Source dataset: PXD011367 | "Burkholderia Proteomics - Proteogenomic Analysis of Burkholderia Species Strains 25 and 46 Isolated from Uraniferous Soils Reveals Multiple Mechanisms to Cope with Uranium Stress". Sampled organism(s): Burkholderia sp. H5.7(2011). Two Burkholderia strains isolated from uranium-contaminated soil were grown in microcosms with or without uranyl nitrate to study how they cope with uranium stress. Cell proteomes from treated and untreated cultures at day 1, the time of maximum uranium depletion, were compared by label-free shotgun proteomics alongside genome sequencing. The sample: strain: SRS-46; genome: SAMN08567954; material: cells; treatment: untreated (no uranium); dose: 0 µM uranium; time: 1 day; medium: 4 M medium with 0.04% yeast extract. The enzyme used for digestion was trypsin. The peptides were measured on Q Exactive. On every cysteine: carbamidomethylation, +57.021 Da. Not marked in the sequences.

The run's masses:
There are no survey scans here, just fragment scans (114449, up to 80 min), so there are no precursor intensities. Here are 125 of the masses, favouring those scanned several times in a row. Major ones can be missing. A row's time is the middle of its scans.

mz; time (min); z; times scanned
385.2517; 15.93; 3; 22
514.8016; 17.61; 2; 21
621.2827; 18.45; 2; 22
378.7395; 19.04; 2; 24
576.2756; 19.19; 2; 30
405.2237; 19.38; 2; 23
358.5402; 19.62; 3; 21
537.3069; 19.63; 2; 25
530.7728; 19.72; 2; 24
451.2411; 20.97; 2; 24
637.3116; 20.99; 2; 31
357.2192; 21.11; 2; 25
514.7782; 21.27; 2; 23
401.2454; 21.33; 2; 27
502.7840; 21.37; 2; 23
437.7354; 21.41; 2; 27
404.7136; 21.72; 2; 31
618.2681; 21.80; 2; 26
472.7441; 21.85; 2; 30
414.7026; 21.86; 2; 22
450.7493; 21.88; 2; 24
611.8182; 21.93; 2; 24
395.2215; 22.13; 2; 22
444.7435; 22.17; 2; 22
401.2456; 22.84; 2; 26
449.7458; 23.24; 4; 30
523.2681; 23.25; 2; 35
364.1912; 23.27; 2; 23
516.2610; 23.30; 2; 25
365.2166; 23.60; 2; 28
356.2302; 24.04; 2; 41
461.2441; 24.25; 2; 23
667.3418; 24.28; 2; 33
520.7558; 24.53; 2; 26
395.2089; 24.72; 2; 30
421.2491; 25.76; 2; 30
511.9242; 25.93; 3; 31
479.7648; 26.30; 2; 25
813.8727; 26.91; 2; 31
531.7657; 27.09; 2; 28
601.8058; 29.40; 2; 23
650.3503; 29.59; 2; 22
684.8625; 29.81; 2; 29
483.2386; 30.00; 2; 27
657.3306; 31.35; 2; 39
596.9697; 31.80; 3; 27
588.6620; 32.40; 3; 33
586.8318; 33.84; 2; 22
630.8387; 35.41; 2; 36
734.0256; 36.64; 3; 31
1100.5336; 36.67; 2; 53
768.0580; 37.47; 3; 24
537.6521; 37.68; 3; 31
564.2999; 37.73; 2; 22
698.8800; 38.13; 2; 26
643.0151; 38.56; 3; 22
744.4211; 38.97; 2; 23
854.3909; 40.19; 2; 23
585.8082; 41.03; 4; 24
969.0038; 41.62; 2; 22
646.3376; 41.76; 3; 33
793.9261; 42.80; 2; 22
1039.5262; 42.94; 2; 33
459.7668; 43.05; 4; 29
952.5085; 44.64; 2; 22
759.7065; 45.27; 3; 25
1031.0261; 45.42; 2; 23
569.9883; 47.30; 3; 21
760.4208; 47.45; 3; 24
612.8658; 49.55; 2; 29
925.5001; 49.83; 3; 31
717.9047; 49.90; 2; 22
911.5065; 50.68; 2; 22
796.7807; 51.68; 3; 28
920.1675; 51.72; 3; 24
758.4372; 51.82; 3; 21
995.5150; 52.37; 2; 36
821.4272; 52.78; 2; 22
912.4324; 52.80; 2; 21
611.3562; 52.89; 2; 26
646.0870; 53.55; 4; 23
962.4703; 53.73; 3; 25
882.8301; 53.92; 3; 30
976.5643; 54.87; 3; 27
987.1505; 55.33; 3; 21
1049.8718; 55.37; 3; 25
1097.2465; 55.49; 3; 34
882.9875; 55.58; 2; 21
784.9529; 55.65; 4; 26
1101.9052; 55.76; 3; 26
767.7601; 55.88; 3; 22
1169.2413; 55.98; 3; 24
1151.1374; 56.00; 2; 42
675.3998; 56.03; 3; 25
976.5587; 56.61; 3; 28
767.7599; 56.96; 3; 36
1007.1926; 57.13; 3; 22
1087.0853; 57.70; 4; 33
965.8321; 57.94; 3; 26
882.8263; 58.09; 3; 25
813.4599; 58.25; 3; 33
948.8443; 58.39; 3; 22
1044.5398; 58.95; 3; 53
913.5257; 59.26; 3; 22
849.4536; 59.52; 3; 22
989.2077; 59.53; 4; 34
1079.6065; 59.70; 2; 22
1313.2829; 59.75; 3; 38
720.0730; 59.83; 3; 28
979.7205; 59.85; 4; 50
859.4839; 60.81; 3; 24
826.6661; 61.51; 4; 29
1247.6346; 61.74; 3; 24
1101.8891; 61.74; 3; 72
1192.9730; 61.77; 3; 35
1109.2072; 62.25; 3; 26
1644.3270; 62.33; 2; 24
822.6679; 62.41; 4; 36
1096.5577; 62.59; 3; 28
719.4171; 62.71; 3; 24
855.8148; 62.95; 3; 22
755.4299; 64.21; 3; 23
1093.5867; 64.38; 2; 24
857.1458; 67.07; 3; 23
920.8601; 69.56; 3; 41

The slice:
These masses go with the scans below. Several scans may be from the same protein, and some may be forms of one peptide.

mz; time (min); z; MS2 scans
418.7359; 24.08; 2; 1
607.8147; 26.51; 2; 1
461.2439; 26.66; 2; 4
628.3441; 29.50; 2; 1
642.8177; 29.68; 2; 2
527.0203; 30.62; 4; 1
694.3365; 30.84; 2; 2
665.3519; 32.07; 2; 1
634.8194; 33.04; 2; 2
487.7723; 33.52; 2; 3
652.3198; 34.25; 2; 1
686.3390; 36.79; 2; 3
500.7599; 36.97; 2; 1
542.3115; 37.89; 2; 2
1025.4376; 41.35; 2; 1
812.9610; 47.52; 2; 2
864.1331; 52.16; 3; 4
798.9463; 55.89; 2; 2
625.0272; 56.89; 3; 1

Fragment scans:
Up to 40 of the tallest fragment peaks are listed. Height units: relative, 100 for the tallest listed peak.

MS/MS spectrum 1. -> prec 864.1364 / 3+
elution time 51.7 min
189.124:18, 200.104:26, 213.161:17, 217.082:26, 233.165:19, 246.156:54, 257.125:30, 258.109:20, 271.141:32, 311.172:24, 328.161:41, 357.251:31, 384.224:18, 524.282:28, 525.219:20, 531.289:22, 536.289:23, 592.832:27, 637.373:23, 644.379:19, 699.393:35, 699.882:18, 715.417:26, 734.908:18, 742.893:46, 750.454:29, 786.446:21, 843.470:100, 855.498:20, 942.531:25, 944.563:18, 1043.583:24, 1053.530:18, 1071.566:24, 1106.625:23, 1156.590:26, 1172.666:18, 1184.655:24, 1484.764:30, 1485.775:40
Rank 1: EAGVPAGAVQLLPGTGETVGAALVADAR
Confidence: good, 90%
From: Bifunctional protein PutA (putA, A0A102LNN3, Burkholderia ubonensis)
Assignments: [(843.470, "y9"), (246.156, "y2"), (742.893, "y16++"), (1485.775, "y16 M+1"), (1484.764, "y16"), (524.282, "int PAGAVQ"), (715.417, "y7"), (200.104, "int AGA"), (942.531, "y10"), (1043.583, "y11"), (1106.625, "b12"), (531.289, "y5"), (786.446, "y8"), (258.109, "b3"), (644.379, "y6")]

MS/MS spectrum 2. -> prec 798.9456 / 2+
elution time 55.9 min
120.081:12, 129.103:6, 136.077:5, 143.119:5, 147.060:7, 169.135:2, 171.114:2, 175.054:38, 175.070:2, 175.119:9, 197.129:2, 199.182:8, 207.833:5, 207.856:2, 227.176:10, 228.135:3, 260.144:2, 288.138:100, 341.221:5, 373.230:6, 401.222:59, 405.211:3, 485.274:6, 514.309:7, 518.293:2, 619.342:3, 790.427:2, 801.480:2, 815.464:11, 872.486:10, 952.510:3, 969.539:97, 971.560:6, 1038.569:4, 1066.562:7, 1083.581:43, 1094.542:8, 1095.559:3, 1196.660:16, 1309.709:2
Rank 1: (+43.01)-MLLLNPGPVTLTER
Confidence: good, 90%
From: 2-aminoethylphosphonate--pyruvate transaminase (phnW, A0ABD4E262, Burkholderia ubonensis)
Assignments: [(288.138, "b2"), (969.539, "y9"), (401.222, "b3"), (1083.581, "y10"), (175.054, "b1"), (1196.660, "y11"), (815.464, "y7"), (227.176, "int LL"), (872.486, "y8"), (175.119, "y1"), (199.182, "int LL-CO"), (147.060, "a1"), (514.309, "b4"), (1066.562, "y10-NH3"), (373.230, "a3"), (485.274, "y9++"), (341.221, "int LLN"), (228.135, "int LN"), (405.211, "y3"), (952.510, "y9-NH3"), (619.342, "y5"), (169.135, "int PV-CO"), (518.293, "y4"), (260.144, "a2"), (197.129, "int PV"), (790.427, "precursor-NH3++")]

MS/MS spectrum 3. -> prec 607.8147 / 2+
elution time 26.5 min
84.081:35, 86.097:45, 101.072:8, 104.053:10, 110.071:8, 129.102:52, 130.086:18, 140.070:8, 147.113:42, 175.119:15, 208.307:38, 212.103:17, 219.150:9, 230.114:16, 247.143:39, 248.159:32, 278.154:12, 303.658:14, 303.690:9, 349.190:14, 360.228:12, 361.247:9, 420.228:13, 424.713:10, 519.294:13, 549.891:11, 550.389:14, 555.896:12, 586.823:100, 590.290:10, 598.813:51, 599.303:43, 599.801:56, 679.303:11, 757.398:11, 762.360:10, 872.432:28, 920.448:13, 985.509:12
Rank 1: QTIDTHVAAMK
Confidence: firm, 99%
From: Bifunctional protein PutA (putA, A0A102LNN3, Burkholderia ubonensis)
Assignments: [(599.801, "precursor-NH3++ M+1"), (129.102, "y1-H2O"), (598.813, "precursor-H2O++"), (86.097, "L/I immonium"), (599.303, "precursor-NH3++"), (147.113, "y1"), (84.081, "K-NH3 immonium"), (872.432, "y8"), (130.086, "y1-NH3"), (212.103, "b2-H2O"), (230.114, "b2"), (349.190, "y3"), (420.228, "y4"), (519.294, "y5"), (920.448, "b9-NH3"), (985.509, "y9"), (278.154, "y2"), (679.303, "b6-NH3"), (757.398, "y7"), (424.713, "b8-H2O++"), (104.053, "M immonium"), (110.071, "H immonium"), (101.072, "a1")]

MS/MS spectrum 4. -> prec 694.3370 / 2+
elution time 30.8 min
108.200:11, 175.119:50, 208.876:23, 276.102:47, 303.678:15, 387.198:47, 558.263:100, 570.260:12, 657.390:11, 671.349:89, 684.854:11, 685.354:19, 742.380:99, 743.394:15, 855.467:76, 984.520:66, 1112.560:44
Rank 1: GAM(+15.99)QELALGNPDR
Confidence: firm, 99%
From: Bifunctional protein PutA (putA, A0A102LNN3, Burkholderia ubonensis)
Assignments: [(558.263, "y5"), (742.380, "y7"), (671.349, "y6"), (855.467, "y8"), (984.520, "y9"), (175.119, "y1"), (387.198, "y3"), (276.102, "b3"), (1112.560, "y10")]

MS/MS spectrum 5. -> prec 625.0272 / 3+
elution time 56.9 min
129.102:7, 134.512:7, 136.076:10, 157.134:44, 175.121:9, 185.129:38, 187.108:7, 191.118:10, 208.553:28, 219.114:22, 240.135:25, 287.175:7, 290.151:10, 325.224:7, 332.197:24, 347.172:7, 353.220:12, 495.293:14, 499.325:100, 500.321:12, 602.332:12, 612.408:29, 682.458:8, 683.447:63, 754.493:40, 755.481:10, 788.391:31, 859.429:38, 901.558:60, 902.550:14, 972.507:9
Rank 1: ALFAGAAGEALFAALPAALK
Confidence: firm, 99%
From: Bifunctional protein PutA (putA, A0A102LNN3, Burkholderia ubonensis)
Assignments: [(499.325, "y5"), (683.447, "y7"), (901.558, "y9"), (157.134, "a2"), (754.493, "y8"), (185.129, "b2"), (859.429, "b10"), (788.391, "b9"), (612.408, "y6"), (240.135, "int PAA"), (332.197, "b3"), (219.114, "int FA"), (353.220, "int AALP"), (602.332, "b7"), (290.151, "int FAA"), (191.118, "int FA-CO"), (972.507, "b11"), (347.172, "int FAGA"), (129.102, "y1-H2O")]

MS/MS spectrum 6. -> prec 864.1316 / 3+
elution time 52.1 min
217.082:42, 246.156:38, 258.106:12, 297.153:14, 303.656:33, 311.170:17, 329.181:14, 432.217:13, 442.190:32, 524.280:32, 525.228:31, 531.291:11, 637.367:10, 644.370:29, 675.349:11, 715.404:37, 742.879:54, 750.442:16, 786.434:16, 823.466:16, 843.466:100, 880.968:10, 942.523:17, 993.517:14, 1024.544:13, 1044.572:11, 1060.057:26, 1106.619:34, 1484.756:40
The same precursor as scan 1 and at about the same time. Recurring here: scan 1's y5, y6, y7, y8, y9, y10, y16 and y16++.
Rank 1: EAGVPAGAVQLLPGTGETVGAALVADAR
Confidence: good, 90%
From: Bifunctional protein PutA (putA, A0A102LNN3, Burkholderia ubonensis)
Assignments: [(843.466, "y9"), (742.879, "y16++"), (1484.756, "y16"), (246.156, "y2"), (715.404, "y7"), (1106.619, "b12"), (442.190, "int PGTGE"), (524.280, "int PAGAVQ"), (644.370, "y6"), (1060.057, "y23-H2O++"), (942.523, "y10"), (786.434, "y8"), (297.153, "int PAGA"), (993.517, "b11"), (329.181, "int TVGA"), (432.217, "y4"), (1024.544, "y22-H2O++"), (258.106, "b3"), (531.291, "y5")]

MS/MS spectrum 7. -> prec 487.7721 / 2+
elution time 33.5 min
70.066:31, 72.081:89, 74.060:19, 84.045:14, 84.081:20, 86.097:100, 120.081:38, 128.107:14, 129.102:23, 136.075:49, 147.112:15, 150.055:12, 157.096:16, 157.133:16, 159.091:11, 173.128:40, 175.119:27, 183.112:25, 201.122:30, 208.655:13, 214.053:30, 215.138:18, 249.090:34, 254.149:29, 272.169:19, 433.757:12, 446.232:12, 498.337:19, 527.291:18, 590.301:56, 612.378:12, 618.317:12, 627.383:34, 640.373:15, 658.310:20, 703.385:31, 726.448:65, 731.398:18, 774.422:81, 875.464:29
Rank 1: VTALWQTR
Confidence: good, 85%
Other contenders: something unlisted [speculative, 15%]
From: Phosphoenolpyruvate carboxylase (ppc, A0AAW3MUV0, Burkholderia ubonensis)
Assignments: [(86.097, "L/I immonium"), (72.081, "V immonium"), (774.422, "y6"), (590.301, "y4"), (173.128, "a2"), (703.385, "y5"), (201.122, "b2"), (875.464, "y7"), (254.149, "b3-H2O"), (175.119, "y1"), (183.112, "b2-H2O"), (74.060, "T immonium"), (84.045, "Q-NH3 immonium"), (159.091, "W immonium")]

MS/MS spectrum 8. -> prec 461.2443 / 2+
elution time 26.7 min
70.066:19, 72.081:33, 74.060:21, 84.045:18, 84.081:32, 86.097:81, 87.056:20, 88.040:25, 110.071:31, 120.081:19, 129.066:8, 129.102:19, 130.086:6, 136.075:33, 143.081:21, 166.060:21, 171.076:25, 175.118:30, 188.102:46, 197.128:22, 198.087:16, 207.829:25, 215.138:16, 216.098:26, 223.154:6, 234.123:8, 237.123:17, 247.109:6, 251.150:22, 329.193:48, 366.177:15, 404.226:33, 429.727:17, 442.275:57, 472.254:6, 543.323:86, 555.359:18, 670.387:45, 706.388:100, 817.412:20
Rank 1: NTYTLGPR
Confidence: firm, 99%
From: Bifunctional protein PutA (putA, A0A102LNN3, Burkholderia ubonensis)
Assignments: [(706.388, "y6"), (543.323, "y5"), (86.097, "L/I immonium"), (442.275, "y4"), (329.193, "y3"), (188.102, "a2"), (404.226, "y7++"), (136.075, "Y immonium"), (175.118, "y1"), (216.098, "b2"), (197.128, "int TL-H2O"), (74.060, "T immonium"), (87.056, "a1"), (70.066, "P immonium"), (215.138, "int TL"), (198.087, "b2-H2O")]

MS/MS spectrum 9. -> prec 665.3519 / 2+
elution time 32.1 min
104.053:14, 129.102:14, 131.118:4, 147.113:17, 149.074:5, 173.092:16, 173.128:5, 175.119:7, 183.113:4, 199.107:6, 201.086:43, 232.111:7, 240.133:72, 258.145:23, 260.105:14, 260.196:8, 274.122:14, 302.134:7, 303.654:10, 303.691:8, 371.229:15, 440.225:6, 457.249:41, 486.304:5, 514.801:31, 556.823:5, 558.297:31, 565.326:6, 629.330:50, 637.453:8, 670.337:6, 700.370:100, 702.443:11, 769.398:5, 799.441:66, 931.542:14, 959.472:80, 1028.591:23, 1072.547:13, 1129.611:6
Rank 1: GTVLCVAATPGGAR
Confidence: firm, 99%
From: a variant or close relative of Bifunctional protein PutA (putA, A0A102LNN3, Burkholderia ubonensis)
Assignments: [(700.370, "y8"), (959.472, "y10"), (240.133, "b3-H2O"), (799.441, "y9"), (629.330, "y7"), (457.249, "y5"), (558.297, "y6"), (258.145, "b3"), (173.092, "int AT"), (371.229, "b4"), (274.122, "int LC"), (260.105, "int CV"), (1072.547, "y11"), (175.119, "y1"), (232.111, "int CV-CO"), (440.225, "y5-NH3"), (199.107, "int TP")]

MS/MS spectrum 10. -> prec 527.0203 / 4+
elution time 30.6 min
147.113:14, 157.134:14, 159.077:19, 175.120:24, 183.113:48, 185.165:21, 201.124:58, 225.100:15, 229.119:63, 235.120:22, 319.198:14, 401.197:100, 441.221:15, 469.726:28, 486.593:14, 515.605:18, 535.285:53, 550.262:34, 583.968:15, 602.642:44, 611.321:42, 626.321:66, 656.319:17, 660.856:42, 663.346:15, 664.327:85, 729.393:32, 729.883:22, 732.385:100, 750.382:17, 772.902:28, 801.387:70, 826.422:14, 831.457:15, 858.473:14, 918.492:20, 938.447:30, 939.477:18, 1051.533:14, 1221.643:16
Rank 1: LDAGGFSHVAVIHHETTTGR
Confidence: firm, 99%
From: 2-aminoethylphosphonate--pyruvate transaminase (phnW, A0ABD4E262, Burkholderia ubonensis)
Assignments: [(401.197, "y7++"), (664.327, "y6"), (801.387, "y7"), (626.321, "y18+++"), (229.119, "b2"), (201.124, "a2"), (535.285, "y5"), (602.642, "y17+++"), (611.321, "y11++"), (660.856, "y12++"), (729.393, "y13++"), (938.447, "y8"), (469.726, "y8++"), (772.902, "y14++"), (175.120, "y1"), (159.077, "int TG"), (515.605, "y14+++"), (1221.643, "y11"), (225.100, "int SH"), (486.593, "y13+++"), (1051.533, "y9")]
Likely co-fragmented peptide: HPSEVLSVGQEVTAK (3+), giving y1 147.113, b2 235.120, y3 319.198, b5 550.262, b6 663.346, b7 750.382, y8 831.457, y9 918.492

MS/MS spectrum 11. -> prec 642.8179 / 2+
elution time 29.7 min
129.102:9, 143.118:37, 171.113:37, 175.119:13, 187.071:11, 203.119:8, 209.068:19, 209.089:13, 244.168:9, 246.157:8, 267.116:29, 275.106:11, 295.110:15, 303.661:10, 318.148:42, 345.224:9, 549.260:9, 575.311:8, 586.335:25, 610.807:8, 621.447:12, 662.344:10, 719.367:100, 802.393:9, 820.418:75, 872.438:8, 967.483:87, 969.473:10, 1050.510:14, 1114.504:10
Rank 1: AVM(+15.99)FTGSTEVAR
Confidence: firm, 99%
From: Bifunctional protein PutA (putA, A0A102LNN3, Burkholderia ubonensis)
Assignments: [(719.367, "y7"), (967.483, "y9"), (820.418, "y8"), (318.148, "b3"), (171.113, "b2"), (143.118, "a2"), (267.116, "int M(+15.99)F-CO"), (295.110, "int M(+15.99)F"), (175.119, "y1"), (662.344, "y6"), (345.224, "y3"), (575.311, "y5"), (246.157, "y2")]

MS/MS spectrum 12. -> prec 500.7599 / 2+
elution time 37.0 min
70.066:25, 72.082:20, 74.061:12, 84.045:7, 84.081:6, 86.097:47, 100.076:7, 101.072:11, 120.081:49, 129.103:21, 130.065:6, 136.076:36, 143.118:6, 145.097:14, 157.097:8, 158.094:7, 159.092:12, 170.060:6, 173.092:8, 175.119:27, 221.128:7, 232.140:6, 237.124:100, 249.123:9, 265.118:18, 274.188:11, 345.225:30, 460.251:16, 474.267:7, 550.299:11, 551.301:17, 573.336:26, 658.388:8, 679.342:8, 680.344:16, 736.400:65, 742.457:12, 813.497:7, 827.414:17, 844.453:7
Rank 1: TYYLDLGR
Confidence: firm, 99%
From: 2-aminoethylphosphonate--pyruvate transaminase (phnW, A0ABD4E262, Burkholderia ubonensis)
Assignments: [(237.124, "a2"), (736.400, "y6"), (86.097, "L/I immonium"), (136.076, "Y immonium"), (345.225, "y3"), (175.119, "y1"), (573.336, "y5"), (265.118, "b2"), (460.251, "y4"), (74.061, "a1"), (158.094, "y1-NH3"), (232.140, "y2")]

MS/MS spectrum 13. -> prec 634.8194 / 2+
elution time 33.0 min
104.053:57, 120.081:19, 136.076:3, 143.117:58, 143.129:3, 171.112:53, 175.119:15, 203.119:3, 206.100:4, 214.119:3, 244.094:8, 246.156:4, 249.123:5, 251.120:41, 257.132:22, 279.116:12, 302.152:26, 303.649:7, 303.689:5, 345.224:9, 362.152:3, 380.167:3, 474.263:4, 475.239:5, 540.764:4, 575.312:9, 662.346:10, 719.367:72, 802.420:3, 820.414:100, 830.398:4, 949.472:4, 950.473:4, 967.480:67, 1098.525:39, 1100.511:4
Against scan 11, this peptide measures about 16.00 Da lighter. The peaks in common include that scan's y1, y2, y3, y5, y6, y7, y8 and y9. Shifted by that mass: scan 11's b3 to 302.152.
Rank 1: AVMFTGSTEVAR
Confidence: firm, 99%
From: Bifunctional protein PutA (putA, A0A102LNN3, Burkholderia ubonensis)
Assignments: [(820.414, "y8"), (719.367, "y7"), (967.480, "y9"), (143.117, "a2"), (104.053, "M immonium"), (171.112, "b2"), (251.120, "int MF-CO"), (1098.525, "y10"), (302.152, "b3"), (120.081, "F immonium"), (175.119, "y1"), (279.116, "int MF"), (662.346, "y6"), (345.224, "y3"), (575.312, "y5"), (475.239, "y9-H2O++"), (249.123, "int FT"), (950.473, "y9-H2O M+1"), (949.472, "y9-H2O"), (540.764, "y10-H2O++"), (474.263, "y4"), (246.156, "y2")]

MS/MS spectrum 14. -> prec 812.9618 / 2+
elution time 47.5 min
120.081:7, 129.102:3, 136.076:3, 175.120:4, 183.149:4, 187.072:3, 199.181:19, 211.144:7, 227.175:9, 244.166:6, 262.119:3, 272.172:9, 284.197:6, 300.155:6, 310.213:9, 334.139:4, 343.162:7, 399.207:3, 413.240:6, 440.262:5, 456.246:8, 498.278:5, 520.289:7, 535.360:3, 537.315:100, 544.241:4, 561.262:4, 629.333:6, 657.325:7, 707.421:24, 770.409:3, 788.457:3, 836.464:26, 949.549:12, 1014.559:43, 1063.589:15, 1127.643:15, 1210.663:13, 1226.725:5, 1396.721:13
Rank 1: GMPLVLPEGASSVVLR
Confidence: good, 90%
From: 2-aminoethylphosphonate--pyruvate transaminase (phnW, A0ABD4E262, Burkholderia ubonensis)
Assignments: [(1014.559, "y10"), (1127.643, "y11"), (1226.725, "y12"), (498.278, "b5"), (175.120, "y1"), (788.457, "y8"), (399.207, "b4")]
Likely co-fragmented peptide: LLGEFNLEGIPPAPR (2+), giving b2 227.175, y2 272.172, b3 284.197, b4 413.240, y4 440.262, y5 537.315, y7 707.421, y8 836.464, y9 949.549, y10 1063.589, y11 1210.663, y13 1396.721

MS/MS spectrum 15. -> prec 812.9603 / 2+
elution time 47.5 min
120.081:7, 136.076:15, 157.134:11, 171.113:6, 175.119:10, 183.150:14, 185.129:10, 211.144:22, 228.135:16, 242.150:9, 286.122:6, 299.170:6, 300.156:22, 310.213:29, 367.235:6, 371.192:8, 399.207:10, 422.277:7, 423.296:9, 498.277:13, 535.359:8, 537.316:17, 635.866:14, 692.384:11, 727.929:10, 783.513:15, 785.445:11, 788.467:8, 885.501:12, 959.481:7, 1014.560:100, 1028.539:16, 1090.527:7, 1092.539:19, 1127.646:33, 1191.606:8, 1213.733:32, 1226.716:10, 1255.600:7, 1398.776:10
Same precursor as scan 14 and at about the same time. The peaks in common include that scan's b4, b5, y1, y8, y10, y11 and y12.
Rank 1: GMPLVLPEGASSVVLR
Confidence: good, 90%
From: 2-aminoethylphosphonate--pyruvate transaminase (phnW, A0ABD4E262, Burkholderia ubonensis)
Assignments: [(1014.560, "y10"), (1127.646, "y11"), (310.213, "int PLV"), (498.277, "b5"), (175.119, "y1"), (1226.716, "y12"), (399.207, "b4"), (423.296, "int PLVL"), (788.467, "y8"), (286.122, "b3")]

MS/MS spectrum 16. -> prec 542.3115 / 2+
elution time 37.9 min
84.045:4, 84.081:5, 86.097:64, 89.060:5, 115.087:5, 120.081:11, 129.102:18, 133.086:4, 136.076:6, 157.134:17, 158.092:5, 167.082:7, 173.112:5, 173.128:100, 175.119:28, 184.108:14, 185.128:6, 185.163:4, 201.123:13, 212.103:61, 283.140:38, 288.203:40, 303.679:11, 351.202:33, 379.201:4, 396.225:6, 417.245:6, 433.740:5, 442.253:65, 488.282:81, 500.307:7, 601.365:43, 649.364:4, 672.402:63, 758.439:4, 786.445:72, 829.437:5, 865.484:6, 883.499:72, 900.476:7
Rank 1: SLPNAIAEIR
Confidence: firm, 99%
From: Bifunctional protein PutA (putA, A0A102LNN3, Burkholderia ubonensis)
Assignments: [(173.128, "a2"), (488.282, "y4"), (786.445, "y7"), (883.499, "y8"), (442.253, "y8++"), (86.097, "L/I immonium"), (672.402, "y6"), (212.103, "int PN"), (601.365, "y5"), (288.203, "y2"), (283.140, "int PNA"), (175.119, "y1"), (157.134, "int AI-CO"), (184.108, "int PN-CO"), (201.123, "b2"), (185.128, "int AI"), (396.225, "int LPNA"), (865.484, "y8-H2O"), (417.245, "y3"), (433.740, "y8-NH3++"), (158.092, "y1-NH3"), (649.364, "b7-H2O"), (84.045, "E-H2O immonium")]

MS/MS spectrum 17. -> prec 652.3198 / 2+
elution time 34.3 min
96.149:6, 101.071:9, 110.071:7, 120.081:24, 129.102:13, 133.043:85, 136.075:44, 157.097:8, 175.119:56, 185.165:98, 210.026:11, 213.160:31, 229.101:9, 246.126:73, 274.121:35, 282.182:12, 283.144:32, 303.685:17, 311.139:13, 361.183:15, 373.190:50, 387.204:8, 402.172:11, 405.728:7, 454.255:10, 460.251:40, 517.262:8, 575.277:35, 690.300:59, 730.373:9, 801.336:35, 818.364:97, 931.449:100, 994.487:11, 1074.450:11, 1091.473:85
Rank 1: VLCLQDDVADR
Confidence: firm, 99%
From: Bifunctional protein PutA (putA, A0A102LNN3, Burkholderia ubonensis)
Assignments: [(931.449, "y8"), (185.165, "a2"), (818.364, "y7"), (133.043, "C(cam) immonium"), (1091.473, "y9"), (246.126, "int LC-CO"), (690.300, "y6"), (175.119, "y1"), (373.190, "b3"), (460.251, "y4"), (274.121, "int LC"), (801.336, "y7-NH3"), (575.277, "y5"), (213.160, "b2"), (361.183, "y3"), (1074.450, "y9-NH3"), (101.071, "Q immonium"), (387.204, "int LCL")]

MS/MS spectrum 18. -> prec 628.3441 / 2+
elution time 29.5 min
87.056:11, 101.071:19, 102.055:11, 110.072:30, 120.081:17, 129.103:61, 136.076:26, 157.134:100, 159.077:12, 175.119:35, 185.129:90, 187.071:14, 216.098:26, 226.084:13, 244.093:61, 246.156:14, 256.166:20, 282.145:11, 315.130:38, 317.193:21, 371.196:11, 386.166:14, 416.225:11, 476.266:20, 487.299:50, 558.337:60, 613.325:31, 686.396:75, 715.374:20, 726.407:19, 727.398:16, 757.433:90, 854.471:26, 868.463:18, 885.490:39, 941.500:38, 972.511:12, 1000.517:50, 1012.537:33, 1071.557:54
Rank 1: ALADQAQAGLAAR
Confidence: firm, 99%
From: 2-aminoethylphosphonate--pyruvate transaminase (phnW, A0ABD4E262, Burkholderia ubonensis)
Assignments: [(157.134, "a2"), (185.129, "b2"), (757.433, "y8"), (686.396, "y7"), (244.093, "int DQ"), (558.337, "y6"), (1071.557, "y11"), (487.299, "y5"), (1000.517, "y10"), (885.490, "y9"), (315.130, "int ADQ"), (175.119, "y1"), (216.098, "int DQ-CO"), (317.193, "y3"), (256.166, "b3"), (101.071, "Q immonium"), (868.463, "y9-NH3"), (386.166, "int ADQA"), (187.071, "int AD"), (246.156, "y2"), (159.077, "int AD-CO"), (371.196, "b4")]

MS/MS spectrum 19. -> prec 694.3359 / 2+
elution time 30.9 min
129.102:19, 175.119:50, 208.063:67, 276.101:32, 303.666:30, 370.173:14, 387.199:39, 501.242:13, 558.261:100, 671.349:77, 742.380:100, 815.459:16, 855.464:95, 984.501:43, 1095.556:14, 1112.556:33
The same precursor as scan 4 and at about the same time. Recurring here: scan 4's y1, y3, y5, y6, y7, y8, y9 and y10.
Rank 1: GAM(+15.99)QELALGNPDR
Confidence: firm, 99%
From: Bifunctional protein PutA (putA, A0A102LNN3, Burkholderia ubonensis)
Assignments: [(742.380, "y7"), (558.261, "y5"), (855.464, "y8"), (671.349, "y6"), (175.119, "y1"), (984.501, "y9"), (387.199, "y3"), (1112.556, "y10"), (276.101, "b3"), (370.173, "y3-NH3"), (1095.556, "y10-NH3"), (501.242, "y4")]

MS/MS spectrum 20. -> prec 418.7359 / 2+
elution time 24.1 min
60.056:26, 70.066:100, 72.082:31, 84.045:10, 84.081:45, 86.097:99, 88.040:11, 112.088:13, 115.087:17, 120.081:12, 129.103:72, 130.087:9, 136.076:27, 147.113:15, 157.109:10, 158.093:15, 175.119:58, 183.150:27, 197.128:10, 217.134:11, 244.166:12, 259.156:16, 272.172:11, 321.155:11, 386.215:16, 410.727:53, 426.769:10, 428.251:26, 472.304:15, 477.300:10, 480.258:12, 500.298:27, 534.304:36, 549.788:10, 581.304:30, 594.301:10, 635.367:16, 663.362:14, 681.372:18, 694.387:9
Rank 1: AAITAAYR
Confidence: firm, 99%
From: Bifunctional protein PutA (putA, A0A102LNN3, Burkholderia ubonensis)
Assignments: [(86.097, "L/I immonium"), (175.119, "y1"), (581.304, "y5"), (136.076, "Y immonium"), (428.251, "b5"), (115.087, "a2"), (158.093, "y1-NH3"), (112.088, "R-NH3 immonium"), (480.258, "y4"), (321.155, "y2-NH3"), (157.109, "y1-H2O"), (694.387, "y6")]

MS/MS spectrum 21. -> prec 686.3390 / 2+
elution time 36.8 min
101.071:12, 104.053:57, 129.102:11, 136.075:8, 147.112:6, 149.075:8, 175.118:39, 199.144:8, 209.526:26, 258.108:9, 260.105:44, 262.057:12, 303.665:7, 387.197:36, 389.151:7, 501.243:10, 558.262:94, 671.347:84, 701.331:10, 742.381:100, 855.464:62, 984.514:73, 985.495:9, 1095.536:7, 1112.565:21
Against scan 19, this peptide measures about 15.99 Da lighter. Recurring here: scan 19's y3, y4, y5, y6, y7, y8, y9 and y10. Shifted by that mass: that scan's b3 to 260.105.
Rank 1: GAMQELALGNPDR
Confidence: firm, 99%
From: Bifunctional protein PutA (putA, A0A102LNN3, Burkholderia ubonensis)
Assignments: [(742.381, "y7"), (558.262, "y5"), (671.347, "y6"), (984.514, "y9"), (855.464, "y8"), (104.053, "M immonium"), (260.105, "b3"), (175.118, "y1"), (387.197, "y3"), (1112.565, "y10"), (101.071, "a2"), (701.331, "b7"), (501.243, "y4"), (258.108, "int QE"), (1095.536, "y10-NH3")]

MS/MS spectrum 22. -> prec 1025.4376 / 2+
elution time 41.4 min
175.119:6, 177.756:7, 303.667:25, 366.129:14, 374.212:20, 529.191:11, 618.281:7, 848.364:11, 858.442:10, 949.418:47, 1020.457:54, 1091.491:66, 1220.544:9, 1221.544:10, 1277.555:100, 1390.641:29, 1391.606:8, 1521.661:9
Rank 1: YSYDMLGEAATTEEDAQR
Confidence: firm, 98%
From: Bifunctional protein PutA (putA, A0A102LNN3, Burkholderia ubonensis)
Assignments: [(1277.555, "y12"), (1091.491, "y10"), (1020.457, "y9"), (949.418, "y8"), (1390.641, "y13"), (374.212, "y3"), (366.129, "int SYD"), (529.191, "b4"), (848.364, "y7"), (1221.544, "y11 M+1"), (1220.544, "y11"), (1521.661, "y14"), (618.281, "y5"), (175.119, "y1")]

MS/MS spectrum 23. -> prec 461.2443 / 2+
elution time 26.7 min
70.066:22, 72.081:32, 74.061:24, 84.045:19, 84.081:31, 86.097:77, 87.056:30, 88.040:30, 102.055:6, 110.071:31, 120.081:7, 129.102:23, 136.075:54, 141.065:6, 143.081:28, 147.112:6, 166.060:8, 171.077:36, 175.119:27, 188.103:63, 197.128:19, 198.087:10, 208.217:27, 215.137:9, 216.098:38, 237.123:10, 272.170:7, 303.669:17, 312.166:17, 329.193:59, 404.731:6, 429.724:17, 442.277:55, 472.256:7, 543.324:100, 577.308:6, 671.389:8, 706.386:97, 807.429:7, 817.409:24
Same precursor as scan 8 and at about the same time. Shared peaks include scan 8's b2, y1, y3, y4, y5 and y6.
Rank 1: NTYTLGPR
Confidence: firm, 99%
From: Bifunctional protein PutA (putA, A0A102LNN3, Burkholderia ubonensis)
Assignments: [(543.324, "y5"), (706.386, "y6"), (86.097, "L/I immonium"), (188.103, "a2"), (329.193, "y3"), (442.277, "y4"), (136.075, "Y immonium"), (216.098, "b2"), (87.056, "a1"), (175.119, "y1"), (74.061, "T immonium"), (70.066, "P immonium"), (197.128, "int TL-H2O"), (312.166, "y3-NH3"), (198.087, "b2-H2O"), (215.137, "int TL"), (272.170, "y2"), (807.429, "y7")]

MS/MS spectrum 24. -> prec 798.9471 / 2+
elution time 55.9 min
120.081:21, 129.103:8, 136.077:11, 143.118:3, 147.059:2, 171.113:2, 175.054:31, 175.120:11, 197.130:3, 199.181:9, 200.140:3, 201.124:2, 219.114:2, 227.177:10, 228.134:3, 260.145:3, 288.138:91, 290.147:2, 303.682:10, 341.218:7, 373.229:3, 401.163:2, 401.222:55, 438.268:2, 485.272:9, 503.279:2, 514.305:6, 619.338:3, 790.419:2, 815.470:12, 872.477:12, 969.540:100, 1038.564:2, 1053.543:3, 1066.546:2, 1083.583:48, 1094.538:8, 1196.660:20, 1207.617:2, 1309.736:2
The same precursor as scan 2 and at about the same time. Recurring here: that scan's y1, y5, y7, y8, y9, y9++, y10 and y11.
Rank 1: (+43.01)-MLLLNPGPVTLTER
Confidence: good, 90%
From: 2-aminoethylphosphonate--pyruvate transaminase (phnW, A0ABD4E262, Burkholderia ubonensis)
Assignments: [(969.540, "y9"), (288.138, "b2"), (401.222, "b3"), (1083.583, "y10"), (175.054, "b1"), (1196.660, "y11"), (815.470, "y7"), (872.477, "y8"), (175.120, "y1"), (227.177, "int LL"), (199.181, "int LL-CO"), (485.272, "y9++"), (341.218, "int LLN"), (514.305, "b4"), (619.338, "y5"), (200.140, "int LN-CO"), (228.134, "int LN"), (373.229, "a3"), (197.130, "int PV"), (260.145, "a2"), (201.124, "int VT"), (147.059, "a1"), (1066.546, "y10-NH3"), (438.268, "int LLNP"), (790.419, "precursor-NH3++"), (1309.736, "y12")]

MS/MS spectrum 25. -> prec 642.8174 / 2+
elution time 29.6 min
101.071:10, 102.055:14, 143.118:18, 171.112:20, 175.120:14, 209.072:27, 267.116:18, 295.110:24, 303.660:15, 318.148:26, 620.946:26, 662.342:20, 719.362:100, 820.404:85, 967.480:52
Same precursor as scan 11 and at about the same time. Shared peaks include scan 11's b2, b3, y1, y6, y7, y8 and y9.
Rank 1: AVM(+15.99)FTGSTEVAR
Confidence: firm, 99%
From: Bifunctional protein PutA (putA, A0A102LNN3, Burkholderia ubonensis)
Assignments: [(719.362, "y7"), (820.404, "y8"), (967.480, "y9"), (318.148, "b3"), (295.110, "int M(+15.99)F"), (662.342, "y6"), (171.112, "b2"), (143.118, "a2"), (267.116, "int M(+15.99)F-CO"), (102.055, "E immonium"), (175.120, "y1")]

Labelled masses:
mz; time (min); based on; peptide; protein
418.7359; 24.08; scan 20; AAITAAYR; putA
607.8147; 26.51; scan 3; QTIDTHVAAMK; putA
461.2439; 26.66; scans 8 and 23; NTYTLGPR; putA
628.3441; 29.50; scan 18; ALADQAQAGLAAR; phnW
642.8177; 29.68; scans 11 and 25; AVM(+15.99)FTGSTEVAR; putA
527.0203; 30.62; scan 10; LDAGGFSHVAVIHHETTTGR; phnW
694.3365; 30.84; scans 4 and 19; GAM(+15.99)QELALGNPDR; putA
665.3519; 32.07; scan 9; GTVLCVAATPGGAR; a variant or close relative of putA
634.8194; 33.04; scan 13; AVMFTGSTEVAR; putA
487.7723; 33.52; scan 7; VTALWQTR; ppc
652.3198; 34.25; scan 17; VLCLQDDVADR; putA
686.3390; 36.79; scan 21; GAMQELALGNPDR; putA
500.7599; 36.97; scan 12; TYYLDLGR; phnW
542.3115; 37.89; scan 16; SLPNAIAEIR; putA
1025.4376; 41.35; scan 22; YSYDMLGEAATTEEDAQR; putA
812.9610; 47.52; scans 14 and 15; GMPLVLPEGASSVVLR; phnW
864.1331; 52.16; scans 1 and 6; EAGVPAGAVQLLPGTGETVGAALVADAR; putA
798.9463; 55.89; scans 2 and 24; (+43.01)-MLLLNPGPVTLTER; phnW
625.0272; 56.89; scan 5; ALFAGAAGEALFAALPAALK; putA

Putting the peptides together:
- Scans 1, 3, 4, 5, 6, 8, 9, 11, 13, 16, 17, 19, 20, 21, 22, 23 and 25: 11 peptides of Bifunctional protein PutA (putA, A0A102LNN3, Burkholderia ubonensis) or of its close relatives.
- Scans 2, 10, 12, 14, 15, 18 and 24: 5 peptides of 2-aminoethylphosphonate--pyruvate transaminase (phnW, A0ABD4E262, Burkholderia ubonensis). These scans cover residues 1-14, 123-142, 214-221 and 265-293 of its 354 residues.